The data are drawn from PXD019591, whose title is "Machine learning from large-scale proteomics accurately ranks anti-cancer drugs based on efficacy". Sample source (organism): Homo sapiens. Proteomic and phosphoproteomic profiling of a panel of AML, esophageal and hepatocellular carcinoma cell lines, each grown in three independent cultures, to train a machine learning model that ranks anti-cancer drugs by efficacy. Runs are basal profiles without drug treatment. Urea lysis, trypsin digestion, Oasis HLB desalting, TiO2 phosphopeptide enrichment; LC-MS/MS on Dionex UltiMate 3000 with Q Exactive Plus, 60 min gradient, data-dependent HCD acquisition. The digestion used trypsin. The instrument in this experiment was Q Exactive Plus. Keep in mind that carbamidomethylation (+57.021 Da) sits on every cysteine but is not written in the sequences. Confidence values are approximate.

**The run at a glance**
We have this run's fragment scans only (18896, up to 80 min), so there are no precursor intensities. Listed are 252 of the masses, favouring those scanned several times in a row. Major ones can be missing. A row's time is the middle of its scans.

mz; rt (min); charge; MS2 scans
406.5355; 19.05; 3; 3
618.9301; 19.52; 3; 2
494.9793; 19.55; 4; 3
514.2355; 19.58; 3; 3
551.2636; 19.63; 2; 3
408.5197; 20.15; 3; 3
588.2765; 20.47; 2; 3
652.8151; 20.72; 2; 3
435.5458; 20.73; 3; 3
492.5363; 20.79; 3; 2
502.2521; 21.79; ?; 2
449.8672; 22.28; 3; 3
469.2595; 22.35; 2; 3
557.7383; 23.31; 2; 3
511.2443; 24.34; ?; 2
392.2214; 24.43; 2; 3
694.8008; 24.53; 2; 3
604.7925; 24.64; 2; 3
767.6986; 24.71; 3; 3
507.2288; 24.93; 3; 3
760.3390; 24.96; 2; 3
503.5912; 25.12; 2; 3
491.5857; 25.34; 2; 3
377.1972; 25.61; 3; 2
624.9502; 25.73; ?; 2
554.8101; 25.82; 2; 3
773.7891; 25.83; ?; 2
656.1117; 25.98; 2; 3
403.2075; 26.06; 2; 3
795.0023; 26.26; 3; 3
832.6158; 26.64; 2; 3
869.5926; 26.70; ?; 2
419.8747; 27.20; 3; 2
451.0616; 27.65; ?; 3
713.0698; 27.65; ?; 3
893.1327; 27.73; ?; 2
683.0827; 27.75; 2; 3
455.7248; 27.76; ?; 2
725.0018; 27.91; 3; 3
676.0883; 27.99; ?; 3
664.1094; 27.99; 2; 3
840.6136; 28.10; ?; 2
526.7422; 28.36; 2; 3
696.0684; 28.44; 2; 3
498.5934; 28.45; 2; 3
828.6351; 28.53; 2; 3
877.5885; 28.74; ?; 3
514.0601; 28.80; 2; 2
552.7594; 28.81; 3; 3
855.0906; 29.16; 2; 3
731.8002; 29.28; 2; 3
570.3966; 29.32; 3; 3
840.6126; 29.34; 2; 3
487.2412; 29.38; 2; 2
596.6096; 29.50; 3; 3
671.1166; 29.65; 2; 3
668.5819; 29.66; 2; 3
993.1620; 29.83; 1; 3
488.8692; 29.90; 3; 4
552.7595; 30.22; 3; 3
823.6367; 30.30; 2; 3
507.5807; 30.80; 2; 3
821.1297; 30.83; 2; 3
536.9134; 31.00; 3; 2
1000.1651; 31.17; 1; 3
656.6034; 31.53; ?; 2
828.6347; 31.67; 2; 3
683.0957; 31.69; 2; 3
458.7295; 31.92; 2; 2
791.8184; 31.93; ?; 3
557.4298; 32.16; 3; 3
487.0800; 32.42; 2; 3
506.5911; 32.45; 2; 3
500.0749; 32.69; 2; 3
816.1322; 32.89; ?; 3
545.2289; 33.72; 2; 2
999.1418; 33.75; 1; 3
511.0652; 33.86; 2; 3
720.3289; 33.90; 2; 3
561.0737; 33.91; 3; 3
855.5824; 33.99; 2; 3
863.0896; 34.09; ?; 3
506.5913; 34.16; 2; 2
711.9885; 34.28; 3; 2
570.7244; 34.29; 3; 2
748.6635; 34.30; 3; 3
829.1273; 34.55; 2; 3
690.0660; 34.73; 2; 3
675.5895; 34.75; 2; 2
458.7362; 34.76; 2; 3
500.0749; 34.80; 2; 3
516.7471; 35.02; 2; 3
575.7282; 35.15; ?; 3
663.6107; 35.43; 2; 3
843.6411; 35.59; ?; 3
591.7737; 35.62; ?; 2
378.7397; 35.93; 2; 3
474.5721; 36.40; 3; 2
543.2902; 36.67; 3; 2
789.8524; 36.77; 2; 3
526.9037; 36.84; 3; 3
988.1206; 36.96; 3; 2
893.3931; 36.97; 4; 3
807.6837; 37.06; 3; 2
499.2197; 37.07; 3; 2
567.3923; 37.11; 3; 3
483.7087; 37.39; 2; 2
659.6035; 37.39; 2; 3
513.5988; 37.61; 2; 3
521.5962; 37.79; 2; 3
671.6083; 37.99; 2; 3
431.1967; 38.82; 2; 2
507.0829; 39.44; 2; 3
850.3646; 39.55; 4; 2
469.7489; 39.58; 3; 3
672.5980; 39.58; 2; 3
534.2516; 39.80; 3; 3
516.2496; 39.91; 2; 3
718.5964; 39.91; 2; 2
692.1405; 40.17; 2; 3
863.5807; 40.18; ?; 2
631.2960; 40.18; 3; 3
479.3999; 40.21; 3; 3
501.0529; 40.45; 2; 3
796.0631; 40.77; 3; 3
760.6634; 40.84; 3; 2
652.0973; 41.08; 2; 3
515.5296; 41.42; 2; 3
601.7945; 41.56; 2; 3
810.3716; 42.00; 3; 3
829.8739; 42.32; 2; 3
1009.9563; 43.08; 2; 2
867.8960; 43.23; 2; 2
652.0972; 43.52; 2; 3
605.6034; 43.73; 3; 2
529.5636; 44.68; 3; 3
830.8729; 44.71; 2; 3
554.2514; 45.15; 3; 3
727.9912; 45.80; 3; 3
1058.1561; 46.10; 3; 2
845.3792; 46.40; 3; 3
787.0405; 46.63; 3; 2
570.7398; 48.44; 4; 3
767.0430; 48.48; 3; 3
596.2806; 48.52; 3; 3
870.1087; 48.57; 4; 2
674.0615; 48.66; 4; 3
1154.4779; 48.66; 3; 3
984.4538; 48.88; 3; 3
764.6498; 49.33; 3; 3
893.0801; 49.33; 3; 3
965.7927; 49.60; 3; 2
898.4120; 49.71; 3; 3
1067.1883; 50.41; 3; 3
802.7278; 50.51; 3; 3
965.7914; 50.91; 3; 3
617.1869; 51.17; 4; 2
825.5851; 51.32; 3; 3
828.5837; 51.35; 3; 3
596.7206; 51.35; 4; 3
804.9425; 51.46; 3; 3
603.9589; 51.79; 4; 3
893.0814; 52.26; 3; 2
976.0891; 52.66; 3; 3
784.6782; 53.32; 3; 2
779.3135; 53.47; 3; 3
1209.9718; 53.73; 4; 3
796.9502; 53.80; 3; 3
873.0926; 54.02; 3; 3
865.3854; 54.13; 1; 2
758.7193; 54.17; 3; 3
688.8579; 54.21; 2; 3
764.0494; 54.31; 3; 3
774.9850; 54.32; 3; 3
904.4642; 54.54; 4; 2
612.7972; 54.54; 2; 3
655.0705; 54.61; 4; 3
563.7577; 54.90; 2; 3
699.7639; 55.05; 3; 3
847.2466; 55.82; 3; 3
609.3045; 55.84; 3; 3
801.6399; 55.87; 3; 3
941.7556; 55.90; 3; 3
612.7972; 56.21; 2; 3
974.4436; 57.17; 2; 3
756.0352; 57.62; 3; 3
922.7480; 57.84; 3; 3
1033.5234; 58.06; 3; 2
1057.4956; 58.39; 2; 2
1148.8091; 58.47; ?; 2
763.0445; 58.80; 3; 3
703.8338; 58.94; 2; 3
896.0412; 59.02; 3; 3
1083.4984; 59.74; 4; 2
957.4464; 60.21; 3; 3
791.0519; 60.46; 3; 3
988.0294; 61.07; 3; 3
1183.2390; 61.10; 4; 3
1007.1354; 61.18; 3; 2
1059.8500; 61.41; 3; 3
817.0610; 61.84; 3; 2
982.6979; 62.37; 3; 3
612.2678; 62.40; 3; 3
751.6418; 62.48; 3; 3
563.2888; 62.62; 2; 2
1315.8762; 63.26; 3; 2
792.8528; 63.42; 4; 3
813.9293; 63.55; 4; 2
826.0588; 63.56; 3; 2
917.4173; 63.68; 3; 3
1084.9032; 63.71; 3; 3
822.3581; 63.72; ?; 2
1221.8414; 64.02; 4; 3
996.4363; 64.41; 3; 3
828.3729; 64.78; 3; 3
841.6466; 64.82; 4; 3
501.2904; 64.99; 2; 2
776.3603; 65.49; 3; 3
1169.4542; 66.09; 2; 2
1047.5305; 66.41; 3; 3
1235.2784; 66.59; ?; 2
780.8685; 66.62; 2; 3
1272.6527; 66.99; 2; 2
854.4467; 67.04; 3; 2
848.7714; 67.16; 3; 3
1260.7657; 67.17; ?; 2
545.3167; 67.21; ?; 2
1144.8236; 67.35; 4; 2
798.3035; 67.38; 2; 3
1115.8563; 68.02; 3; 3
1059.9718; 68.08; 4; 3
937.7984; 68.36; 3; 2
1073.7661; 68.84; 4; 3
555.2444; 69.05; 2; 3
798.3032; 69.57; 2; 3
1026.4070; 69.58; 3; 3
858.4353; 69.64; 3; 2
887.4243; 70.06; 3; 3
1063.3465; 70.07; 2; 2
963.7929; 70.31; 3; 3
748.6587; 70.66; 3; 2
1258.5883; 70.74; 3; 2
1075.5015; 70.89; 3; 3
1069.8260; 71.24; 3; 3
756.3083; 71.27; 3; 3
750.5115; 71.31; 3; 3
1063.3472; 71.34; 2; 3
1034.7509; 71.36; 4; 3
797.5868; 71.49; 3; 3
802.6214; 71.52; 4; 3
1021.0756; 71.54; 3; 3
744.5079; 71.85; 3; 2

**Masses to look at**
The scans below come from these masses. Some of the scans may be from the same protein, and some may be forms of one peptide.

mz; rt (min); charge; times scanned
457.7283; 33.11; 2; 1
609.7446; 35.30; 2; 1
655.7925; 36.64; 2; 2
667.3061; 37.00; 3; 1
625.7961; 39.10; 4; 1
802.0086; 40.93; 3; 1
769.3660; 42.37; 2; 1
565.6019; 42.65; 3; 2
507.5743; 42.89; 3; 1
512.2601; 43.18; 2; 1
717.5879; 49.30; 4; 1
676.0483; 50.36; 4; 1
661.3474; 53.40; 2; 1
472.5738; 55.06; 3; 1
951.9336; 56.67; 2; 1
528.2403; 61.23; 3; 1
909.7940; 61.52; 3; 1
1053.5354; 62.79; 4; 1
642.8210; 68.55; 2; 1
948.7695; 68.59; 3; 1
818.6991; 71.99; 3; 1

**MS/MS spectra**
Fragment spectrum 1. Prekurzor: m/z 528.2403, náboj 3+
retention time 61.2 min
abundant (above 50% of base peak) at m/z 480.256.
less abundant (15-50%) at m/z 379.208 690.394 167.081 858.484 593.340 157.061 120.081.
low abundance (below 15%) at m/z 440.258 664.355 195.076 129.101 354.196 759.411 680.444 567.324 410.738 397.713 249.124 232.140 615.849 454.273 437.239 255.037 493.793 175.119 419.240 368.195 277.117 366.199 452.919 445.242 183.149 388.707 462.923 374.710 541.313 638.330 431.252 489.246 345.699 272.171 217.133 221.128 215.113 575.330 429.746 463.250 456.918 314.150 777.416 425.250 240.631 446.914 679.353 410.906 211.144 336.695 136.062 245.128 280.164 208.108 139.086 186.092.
Interpreted peaks: 175.12 -> y1 +R | 232.14 -> y2 +G | 379.21 -> y3 +F | 480.26 -> y4 +T | 240.63 -> y4 2+ | 593.34 -> y5 +L | 690.39 -> y6 +P | 345.70 -> y6 2+ | 255.04 -> b2 +SS[Phospho] | 215.11 -> y2-NH3 | 575.33 -> y5-H2O | 336.70 -> y6-H2O 2+ | 759.41 -> y7-H3PO4 | 858.48 -> y8-H3PO4 | 429.75 -> y8-H3PO4 2+ | 493.79 -> y9-H3PO4 2+ | 567.32 -> y10-H3PO4 2+ | 615.85 -> y11-H3PO4 2+ | 157.06 -> b2-H3PO4 | 183.15 -> internal PL-CO | 211.14 -> internal PL | 217.13 -> internal PF-CO | 221.13 -> internal TF-CO | 245.13 -> internal PF | 249.12 -> internal TF | 120.08 -> immonium F
Plausible peptides:
  SS[Phospho]PFKVS[Phospho]PLTFGR: very likely
  S[Phospho]SPFKVS[Phospho]PLTFGR: long shot
The peaks do not settle the modification site.
Source protein: Caveolae-associated protein 2 (CAVIN2, O95810)

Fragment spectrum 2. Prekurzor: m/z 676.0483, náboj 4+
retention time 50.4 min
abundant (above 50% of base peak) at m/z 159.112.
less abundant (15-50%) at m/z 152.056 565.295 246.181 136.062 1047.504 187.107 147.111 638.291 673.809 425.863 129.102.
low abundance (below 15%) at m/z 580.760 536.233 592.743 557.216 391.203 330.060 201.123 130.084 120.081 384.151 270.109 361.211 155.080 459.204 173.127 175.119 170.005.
Interpreted peaks: no assignments
Plausible peptides: not identified

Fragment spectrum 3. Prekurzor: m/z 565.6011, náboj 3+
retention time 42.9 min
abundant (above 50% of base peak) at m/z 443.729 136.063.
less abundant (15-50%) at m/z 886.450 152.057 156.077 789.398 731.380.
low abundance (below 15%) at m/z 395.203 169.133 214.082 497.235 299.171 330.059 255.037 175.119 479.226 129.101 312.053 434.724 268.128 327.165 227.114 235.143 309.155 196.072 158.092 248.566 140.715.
Interpreted peaks: 156.08 -> y1 +H | 227.11 -> y2 +A | 789.40 -> y8 | 395.20 -> y8 2+ | 886.45 -> y9 +P | 443.73 -> y9 2+ | 255.04 -> b2 +SS[Phospho] | 434.72 -> y9-H2O 2+ | 214.08 -> b3-H3PO4 | 327.17 -> b4-H3PO4
Plausible peptides:
  SS[Phospho]GLSTPVPPSAGHLAH: toss-up
  S[Phospho]SGLSTPVPPSAGHLAH: toss-up
The peaks do not settle the modification site.
Source protein: KN motif and ankyrin repeat domain-containing protein 2 (KANK2, Q63ZY3), if the peptide is right

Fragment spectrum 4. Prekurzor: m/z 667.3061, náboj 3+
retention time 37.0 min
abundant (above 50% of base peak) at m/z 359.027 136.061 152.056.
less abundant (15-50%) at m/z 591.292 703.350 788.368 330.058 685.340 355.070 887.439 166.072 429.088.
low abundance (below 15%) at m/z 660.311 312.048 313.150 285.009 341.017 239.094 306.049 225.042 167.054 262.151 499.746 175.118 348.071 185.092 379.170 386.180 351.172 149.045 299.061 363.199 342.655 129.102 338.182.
Interpreted peaks: 175.12 -> y1 +R | 262.15 -> y2 +S | 363.20 -> y3 +T | 591.29 -> y5 +PM | 379.17 -> b4 | 703.35 -> b7 +PQV | 887.44 -> b9 +PS | 660.31 -> y6-H3PO4 | 788.37 -> y7-H3PO4 | 685.34 -> b7-H2O | 499.75 -> b10-NH3 2+ | 313.15 -> internal SPQ
Plausible peptides:
  GPHSPQVPSQVQS[Phospho]PMTSR: near certain
Source protein: Signal-induced proliferation-associated 1-like protein 1 (SIPA1L1, O43166)

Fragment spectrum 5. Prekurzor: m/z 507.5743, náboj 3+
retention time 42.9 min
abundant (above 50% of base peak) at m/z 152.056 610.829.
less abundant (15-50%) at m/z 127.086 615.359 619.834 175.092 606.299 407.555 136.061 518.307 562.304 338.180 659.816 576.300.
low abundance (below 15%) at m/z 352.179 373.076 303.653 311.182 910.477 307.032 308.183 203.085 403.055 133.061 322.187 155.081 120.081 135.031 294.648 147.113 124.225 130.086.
Interpreted peaks: 322.19 -> y2 +FR | 518.31 -> y4 +PV | 615.36 -> y5 +P | 308.18 -> y5 2+ | 659.82 -> y11 2+ | 203.09 -> b2 +AM | 910.48 -> y8-H3PO4 | 562.30 -> y10-H3PO4 2+ | 610.83 -> y11-H3PO4 2+ | 175.09 -> a2 | 311.18 -> internal PGR | 120.08 -> immonium F
Plausible peptides:
  AMPGRPES[Phospho]PPVFR: near certain
Source protein: KN motif and ankyrin repeat domain-containing protein 2 (KANK2, Q63ZY3)

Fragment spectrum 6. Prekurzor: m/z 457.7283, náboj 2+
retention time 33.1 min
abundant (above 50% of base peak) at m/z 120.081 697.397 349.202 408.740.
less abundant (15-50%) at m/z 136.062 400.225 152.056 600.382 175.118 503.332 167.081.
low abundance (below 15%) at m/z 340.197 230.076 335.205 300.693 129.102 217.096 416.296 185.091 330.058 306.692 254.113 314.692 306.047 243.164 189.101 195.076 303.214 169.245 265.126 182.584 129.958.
Interpreted peaks: 175.12 -> y1 +R | 303.21 -> y2 +K | 416.30 -> y3 +L | 503.33 -> y4 +S | 600.38 -> y5 +P | 300.69 -> y5 2+ | 243.16 -> y4-H2O 2+ | 335.21 -> y6-H3PO4 2+ | 217.10 -> b2-H3PO4 | 408.74 -> p-H3PO4 2+ | 167.08 -> internal PS-H2O | 185.09 -> internal PS | 120.08 -> immonium F
Plausible peptides:
  FS[Phospho]PSLKR: near certain
Source protein: Uncharacterized protein KIAA0930 (KIAA0930, Q6ICG6)

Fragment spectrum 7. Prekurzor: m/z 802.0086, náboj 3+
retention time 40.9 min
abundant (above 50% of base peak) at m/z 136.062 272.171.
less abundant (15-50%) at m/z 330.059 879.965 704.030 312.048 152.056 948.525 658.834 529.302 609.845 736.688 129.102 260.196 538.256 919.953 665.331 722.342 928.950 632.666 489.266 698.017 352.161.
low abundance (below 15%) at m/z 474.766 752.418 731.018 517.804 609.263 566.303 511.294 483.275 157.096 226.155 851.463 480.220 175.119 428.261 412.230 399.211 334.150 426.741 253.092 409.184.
Interpreted peaks: 175.12 -> y1 +R | 272.17 -> y2 +P | 352.16 -> b3 +VDH | 409.18 -> b4 +G | 480.22 -> b5 +A | 609.26 -> b6 +E | 722.34 -> b7 +I | 412.23 -> y4-H3PO4 | 511.29 -> y5-H3PO4 | 538.26 -> y10-H3PO4 2+ | 334.15 -> b3-H2O
Plausible peptides:
  VDHGAEIITQS[Phospho]PGRSS[Phospho]VAS[Phospho]PR: toss-up
  VDHGAEIITQS[Phospho]PGRS[Phospho]SVAS[Phospho]PR: toss-up
The peaks do not settle the modification site.
Source protein: Microtubule-associated protein 2 (MAP2, P11137)

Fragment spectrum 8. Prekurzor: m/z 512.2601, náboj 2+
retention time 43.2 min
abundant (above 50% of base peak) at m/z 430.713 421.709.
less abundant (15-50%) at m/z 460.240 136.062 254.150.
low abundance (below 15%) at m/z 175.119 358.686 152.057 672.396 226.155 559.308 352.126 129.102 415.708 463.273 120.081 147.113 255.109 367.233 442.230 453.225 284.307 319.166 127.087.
Interpreted peaks: 147.11 -> y1 +K | 460.24 -> y4 +PSE | 559.31 -> y5 +V | 672.40 -> y6 +L | 352.13 -> b3 +S[Phospho]AI | 129.10 -> y1-H2O | 442.23 -> y4-H2O | 254.15 -> b3-H3PO4 | 367.23 -> b4-H3PO4 | 463.27 -> p-H3PO4 2+
Plausible peptides:
  S[Phospho]AILVPSEK: near certain
Source protein: Microtubule-associated protein 2 (MAP2, P11137)

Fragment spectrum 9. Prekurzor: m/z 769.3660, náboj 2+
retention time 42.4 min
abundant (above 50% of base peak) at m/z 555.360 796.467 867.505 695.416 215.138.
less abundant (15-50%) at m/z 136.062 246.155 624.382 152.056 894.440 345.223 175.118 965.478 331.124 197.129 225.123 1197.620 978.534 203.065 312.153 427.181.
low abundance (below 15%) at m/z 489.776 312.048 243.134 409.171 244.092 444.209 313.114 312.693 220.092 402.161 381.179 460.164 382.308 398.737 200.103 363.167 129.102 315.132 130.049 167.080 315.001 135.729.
Interpreted peaks: 175.12 -> y1 +R | 246.16 -> y2 +A | 345.22 -> y3 +V | 555.36 -> y5 +PI | 894.44 -> y8 +TAS[Phospho] | 965.48 -> y9 +A | 243.13 -> b2 +EL | 624.38 -> y6-H3PO4 | 695.42 -> y7-H3PO4 | 796.47 -> y8-H3PO4 | 398.74 -> y8-H3PO4 2+ | 867.51 -> y9-H3PO4 | 1197.62 -> y12-H3PO4 | 225.12 -> b2-H2O | 312.15 -> b3-H2O | 427.18 -> b4-H2O | 215.14 -> a2 | 200.10 -> internal QA | 203.07 -> internal SD | 244.09 -> internal DQ | 313.11 -> internal SDQ-H2O | 331.12 -> internal SDQ | 402.16 -> internal SDQA | 444.21 -> internal LSDQ
Plausible peptides:
  ELSDQATAS[Phospho]PIVAR: near certain
Source protein: WD repeat-containing protein 44 (WDR44, Q5JSH3)

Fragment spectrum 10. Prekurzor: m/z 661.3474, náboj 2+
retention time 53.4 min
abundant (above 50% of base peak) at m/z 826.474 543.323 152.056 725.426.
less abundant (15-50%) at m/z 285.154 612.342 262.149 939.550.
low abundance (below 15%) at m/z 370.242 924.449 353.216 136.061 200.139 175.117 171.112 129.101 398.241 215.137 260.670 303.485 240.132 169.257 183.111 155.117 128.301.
Interpreted peaks: 175.12 -> y1 +R | 262.15 -> y2 +S | 543.32 -> y5 +PAI | 924.45 -> y8 +TLS[Phospho] | 171.11 -> b2 +IG | 285.15 -> b3 +N | 398.24 -> b4 +I | 612.34 -> y6-H3PO4 | 725.43 -> y7-H3PO4 | 826.47 -> y8-H3PO4 | 939.55 -> y9-H3PO4 | 370.24 -> a4 | 215.14 -> internal IT
Plausible peptides:
  IGNITLS[Phospho]PAISR: near certain
Source protein: F-BAR domain only protein 2 (FCHO2, Q0JRZ9)

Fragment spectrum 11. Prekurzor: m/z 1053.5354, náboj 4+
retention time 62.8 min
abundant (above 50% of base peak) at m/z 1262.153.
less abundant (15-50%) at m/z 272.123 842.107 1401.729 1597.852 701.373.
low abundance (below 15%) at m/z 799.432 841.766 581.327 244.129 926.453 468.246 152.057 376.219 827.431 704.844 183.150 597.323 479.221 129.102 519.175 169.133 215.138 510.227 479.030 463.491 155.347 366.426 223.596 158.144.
Interpreted peaks: 376.22 -> y3 +TQK | 1401.73 -> y12 | 701.37 -> y12 2+ | 1597.85 -> y14 +PV | 799.43 -> y14 2+ | 1262.15 -> y23 2+ | 841.77 -> y23 3+ | 272.12 -> b3 +DGV | 129.10 -> y1-H2O | 468.25 -> b5-H2O | 581.33 -> b6-H2O | 244.13 -> a3 | 215.14 -> internal LT | 842.11 -> y23 3+ iso1
Plausible peptides:
  DGVLTLANNVT[Phospho]PAKDVPPLSETEATPVPIKDMEIAQTQK: toss-up
  DGVLT[Phospho]LANNVTPAKDVPPLSETEATPVPIKDMEIAQTQK: long shot
The peaks do not settle the modification site.
Source protein: Microtubule-associated protein 4 (MAP4, P27816), if the peptide is right

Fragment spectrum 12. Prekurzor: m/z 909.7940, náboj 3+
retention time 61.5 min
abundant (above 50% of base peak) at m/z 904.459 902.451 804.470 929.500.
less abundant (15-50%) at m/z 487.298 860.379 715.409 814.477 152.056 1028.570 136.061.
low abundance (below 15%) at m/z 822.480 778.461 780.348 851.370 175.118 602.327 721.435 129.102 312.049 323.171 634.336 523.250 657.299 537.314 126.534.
Interpreted peaks: 175.12 -> y1 +R | 487.30 -> y4 +VNV | 602.33 -> y5 +D | 715.41 -> y6 +L | 814.48 -> y7 +V | 929.50 -> y8 +D | 1028.57 -> y9 +V | 904.46 -> y16 2+ | 634.34 -> y11-H2O 2+ | 537.31 -> b5-H3PO4 | 721.44 -> b7-H3PO4 | 822.48 -> b8-H3PO4 | 902.45 -> b8-H2O | 323.17 -> internal PPQ | 523.25 -> internal PPQAE
Plausible peptides:
  RT[Phospho]PSLALTPPQAEQEVDVLDVNVR: toss-up
  RTPS[Phospho]LALTPPQAEQEVDVLDVNVR: long shot
The peaks do not settle the modification site.
Source protein: Neurogenic locus notch homolog protein 2 (NOTCH2, Q04721)

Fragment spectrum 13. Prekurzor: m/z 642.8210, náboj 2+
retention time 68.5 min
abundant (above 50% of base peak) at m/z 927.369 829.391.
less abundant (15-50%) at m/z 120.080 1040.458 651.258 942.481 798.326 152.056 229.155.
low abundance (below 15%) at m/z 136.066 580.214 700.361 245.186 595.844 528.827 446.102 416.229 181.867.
Interpreted peaks: 245.19 -> y2 +IL | 651.26 -> b6 | 798.33 -> b7 +F | 927.37 -> b8 +E | 1040.46 -> b9 +L | 829.39 -> b8-H3PO4 | 942.48 -> b9-H3PO4 | 120.08 -> immonium F
Plausible peptides:
  RAS[Phospho]GQAFELIL: near certain
Source protein: Stathmin (STMN1, P16949) (or a close relative)

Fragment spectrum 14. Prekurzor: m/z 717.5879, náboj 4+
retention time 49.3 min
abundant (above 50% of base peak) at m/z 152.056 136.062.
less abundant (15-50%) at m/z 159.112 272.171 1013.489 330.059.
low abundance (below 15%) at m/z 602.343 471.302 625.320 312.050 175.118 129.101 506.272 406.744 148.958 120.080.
Interpreted peaks: 175.12 -> y1 +R | 272.17 -> y2 +P | 471.30 -> y4 +AK | 602.34 -> y5 +M | 406.74 -> y7 2+ +PI | 1013.49 -> b10 | 506.27 -> b5-H2O | 159.11 -> a2
Plausible peptides:
  SVISHSVTSDM[Oxidation]QTIEQES[Phospho]PIMAKPR: likely
  S[Phospho]VISHSVTSDM[Oxidation]QTIEQESPIMAKPR: long shot
  SVISHSVTSDM[Oxidation]QT[Phospho]IEQESPIMAKPR: long shot
The peaks do not settle the modification site.
Source protein: ADP-ribosylation factor GTPase-activating protein 3 (ARFGAP3, Q9NP61)

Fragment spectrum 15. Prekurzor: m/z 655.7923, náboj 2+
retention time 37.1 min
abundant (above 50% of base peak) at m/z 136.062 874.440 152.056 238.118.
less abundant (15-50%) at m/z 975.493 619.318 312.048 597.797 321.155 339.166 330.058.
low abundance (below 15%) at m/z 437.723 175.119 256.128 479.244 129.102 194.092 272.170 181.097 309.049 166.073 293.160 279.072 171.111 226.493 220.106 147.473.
Interpreted peaks: 175.12 -> y1 +R | 272.17 -> y2 +P | 619.32 -> y5 +PSY | 874.44 -> y8 +PGT | 437.72 -> y8 2+ | 975.49 -> y9 +T | 279.07 -> b2 +T[Phospho]P | 479.24 -> y9-H2O 2+ | 181.10 -> b2-H3PO4 | 238.12 -> b3-H3PO4 | 339.17 -> b4-H3PO4 | 256.13 -> internal PGT
Plausible peptides:
  T[Phospho]PGTPGTPSYPR: very likely
Source protein: Microtubule-associated protein 2 (MAP2, P11137)

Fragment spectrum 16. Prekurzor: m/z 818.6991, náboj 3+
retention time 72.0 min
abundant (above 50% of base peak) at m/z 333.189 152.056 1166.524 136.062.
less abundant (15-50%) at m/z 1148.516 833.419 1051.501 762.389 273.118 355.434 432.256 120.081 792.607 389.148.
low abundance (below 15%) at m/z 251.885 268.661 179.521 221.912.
Interpreted peaks: 333.19 -> y3 +GTR | 432.26 -> y4 +V | 389.15 -> b3 +LCD | 762.39 -> y7-H3PO4 | 833.42 -> y8-H3PO4 | 1051.50 -> y10-H3PO4 | 1166.52 -> y11-H3PO4 | 273.12 -> internal SGQ | 120.08 -> immonium F
Plausible peptides:
  LCDFGVSGQLIDSMANS[Phospho]FVGTR: very likely
Source protein: Dual specificity mitogen-activated protein kinase kinase 2 (MAP2K2, P36507) (or a close relative)

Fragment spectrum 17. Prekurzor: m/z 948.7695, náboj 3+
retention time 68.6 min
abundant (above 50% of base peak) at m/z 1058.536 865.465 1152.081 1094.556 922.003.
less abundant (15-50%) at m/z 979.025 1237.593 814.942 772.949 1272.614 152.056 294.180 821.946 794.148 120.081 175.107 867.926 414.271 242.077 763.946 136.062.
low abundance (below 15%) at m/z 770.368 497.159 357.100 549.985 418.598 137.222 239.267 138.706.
Interpreted peaks: 294.18 -> y2 +FK | 814.94 -> y14 2+ | 865.47 -> y15 2+ +T | 922.00 -> y16 2+ +L | 979.03 -> y17 2+ +N | 1094.56 -> y19 2+ +AC | 1152.08 -> y20 2+ +D | 1272.61 -> y23-H3PO4 2+ | 175.11 -> a2 | 120.08 -> immonium F
Plausible peptides:
  TTS[Phospho]GDDACNLTSFRPATLTVTNFFK: toss-up
  T[Phospho]TSGDDACNLTSFRPATLTVTNFFK: long shot
  TT[Phospho]SGDDACNLTSFRPATLTVTNFFK: long shot
The peaks do not settle the modification site.
Source protein: Dedicator of cytokinesis protein 7 (DOCK7, Q96N67)

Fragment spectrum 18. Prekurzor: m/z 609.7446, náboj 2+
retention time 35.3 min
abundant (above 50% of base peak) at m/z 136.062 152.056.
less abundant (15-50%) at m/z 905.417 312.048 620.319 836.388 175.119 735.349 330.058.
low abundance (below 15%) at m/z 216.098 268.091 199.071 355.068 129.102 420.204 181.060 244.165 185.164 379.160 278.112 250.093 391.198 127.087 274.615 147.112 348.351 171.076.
Interpreted peaks: 175.12 -> y1 +R | 420.20 -> y3 +NM | 620.32 -> y5 +SL | 735.35 -> y6 +D | 836.39 -> y7 +T | 216.10 -> b2 +SQ | 905.42 -> y8-H3PO4 | 199.07 -> b2-NH3
Plausible peptides:
  SQS[Phospho]TDSLNMR: near certain
Source protein: Rho guanine nucleotide exchange factor 2 (ARHGEF2, Q92974)

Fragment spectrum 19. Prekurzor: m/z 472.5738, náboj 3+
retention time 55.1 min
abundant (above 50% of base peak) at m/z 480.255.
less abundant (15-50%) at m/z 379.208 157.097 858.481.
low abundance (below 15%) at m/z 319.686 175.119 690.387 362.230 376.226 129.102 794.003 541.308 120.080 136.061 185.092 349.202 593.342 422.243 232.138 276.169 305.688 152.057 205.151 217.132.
Compared with scan 1, the neutral mass is about 167.00 Da lighter. Shared peaks include that scan's y1, y2, y3, y4, y5 and y6.
Interpreted peaks: 175.12 -> y1 +R | 232.14 -> y2 +G | 379.21 -> y3 +F | 480.26 -> y4 +T | 593.34 -> y5 +L | 690.39 -> y6 +P | 185.09 -> b2 +SP | 858.48 -> y8-H3PO4 | 541.31 -> b5-H2O | 157.10 -> a2 | 276.17 -> internal FK | 120.08 -> immonium F
Plausible peptides:
  SPFKVS[Phospho]PLTFGR: near certain
Source protein: Caveolae-associated protein 2 (CAVIN2, O95810)

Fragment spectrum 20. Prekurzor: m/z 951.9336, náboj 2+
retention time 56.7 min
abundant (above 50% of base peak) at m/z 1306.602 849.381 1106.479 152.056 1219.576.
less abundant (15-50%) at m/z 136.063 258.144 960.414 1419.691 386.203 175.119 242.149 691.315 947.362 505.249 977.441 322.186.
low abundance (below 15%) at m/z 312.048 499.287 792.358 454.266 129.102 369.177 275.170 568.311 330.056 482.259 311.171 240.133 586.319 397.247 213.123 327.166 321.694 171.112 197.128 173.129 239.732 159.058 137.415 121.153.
Interpreted peaks: 175.12 -> y1 +R | 322.19 -> y2 +F | 947.36 -> y8 | 258.14 -> b3 +SGL | 386.20 -> b4 +Q | 499.29 -> b5 +L | 586.32 -> b6 +S | 505.25 -> y4-H3PO4 | 691.32 -> y6-H3PO4 | 792.36 -> y7-H3PO4 | 849.38 -> y8-H3PO4 | 977.44 -> y9-H3PO4 | 1106.48 -> y10-H3PO4 | 1219.58 -> y11-H3PO4 | 1306.60 -> y12-H3PO4 | 1419.69 -> y13-H3PO4 | 240.13 -> b3-H2O | 369.18 -> b4-NH3 | 482.26 -> b5-NH3 | 568.31 -> b6-H2O | 171.11 -> internal GL | 242.15 -> internal LQ
Plausible peptides:
  SGLQLSLEQGTGENS[Phospho]FR: near certain
Source protein: Nuclear autoantigen Sp-100 (SP100, P23497)

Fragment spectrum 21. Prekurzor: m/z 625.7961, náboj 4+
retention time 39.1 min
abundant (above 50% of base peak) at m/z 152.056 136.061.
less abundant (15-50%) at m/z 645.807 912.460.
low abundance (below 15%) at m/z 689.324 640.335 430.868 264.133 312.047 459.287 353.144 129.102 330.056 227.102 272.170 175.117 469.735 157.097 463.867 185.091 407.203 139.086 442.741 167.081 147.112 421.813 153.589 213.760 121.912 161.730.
Interpreted peaks: no assignments
Plausible peptides: no confident match

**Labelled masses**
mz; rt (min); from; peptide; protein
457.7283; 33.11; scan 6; FS[Phospho]PSLKR; KIAA0930
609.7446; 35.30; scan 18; SQS[Phospho]TDSLNMR; ARHGEF2
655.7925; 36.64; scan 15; T[Phospho]PGTPGTPSYPR; MAP2
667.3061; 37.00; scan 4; GPHSPQVPSQVQS[Phospho]PMTSR; SIPA1L1
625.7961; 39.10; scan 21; not assigned; -
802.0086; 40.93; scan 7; VDHGAEIITQS[Phospho]PGRSS[Phospho]VAS[Phospho]PR (site uncertain); MAP2
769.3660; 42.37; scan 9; ELSDQATAS[Phospho]PIVAR; WDR44
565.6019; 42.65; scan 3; SS[Phospho]GLSTPVPPSAGHLAH (only a guess); KANK2, if the peptide is right
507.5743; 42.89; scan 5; AMPGRPES[Phospho]PPVFR; KANK2
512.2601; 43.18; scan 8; S[Phospho]AILVPSEK; MAP2
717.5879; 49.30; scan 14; SVISHSVTSDM[Oxidation]QTIEQES[Phospho]PIMAKPR (site uncertain); ARFGAP3
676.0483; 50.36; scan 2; not assigned; -
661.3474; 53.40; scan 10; IGNITLS[Phospho]PAISR; FCHO2
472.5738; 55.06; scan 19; SPFKVS[Phospho]PLTFGR; CAVIN2
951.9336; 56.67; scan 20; SGLQLSLEQGTGENS[Phospho]FR; SP100
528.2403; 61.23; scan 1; SS[Phospho]PFKVS[Phospho]PLTFGR (site uncertain); CAVIN2
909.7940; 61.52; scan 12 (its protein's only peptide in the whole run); RT[Phospho]PSLALTPPQAEQEVDVLDVNVR (site uncertain); NOTCH2 (rests on one peptide)
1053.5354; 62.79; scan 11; DGVLTLANNVT[Phospho]PAKDVPPLSETEATPVPIKDMEIAQTQK (only a guess); MAP4, if the peptide is right
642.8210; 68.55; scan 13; RAS[Phospho]GQAFELIL; STMN1 (or a close relative)
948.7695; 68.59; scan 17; TTS[Phospho]GDDACNLTSFRPATLTVTNFFK (site uncertain); DOCK7
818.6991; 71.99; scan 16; LCDFGVSGQLIDSMANS[Phospho]FVGTR; MAP2K2 (or a close relative)

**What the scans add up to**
- Scans 1 and 19: 2 peptides of Caveolae-associated protein 2 (CAVIN2, O95810). These scans cover residues 287-299 of its 425 residues.
- Scans 7, 8 and 15: 3 peptides of Microtubule-associated protein 2 (MAP2, P11137). These scans cover residues 1613-1624, 1634-1642 and 1772-1792 of its 1827 residues.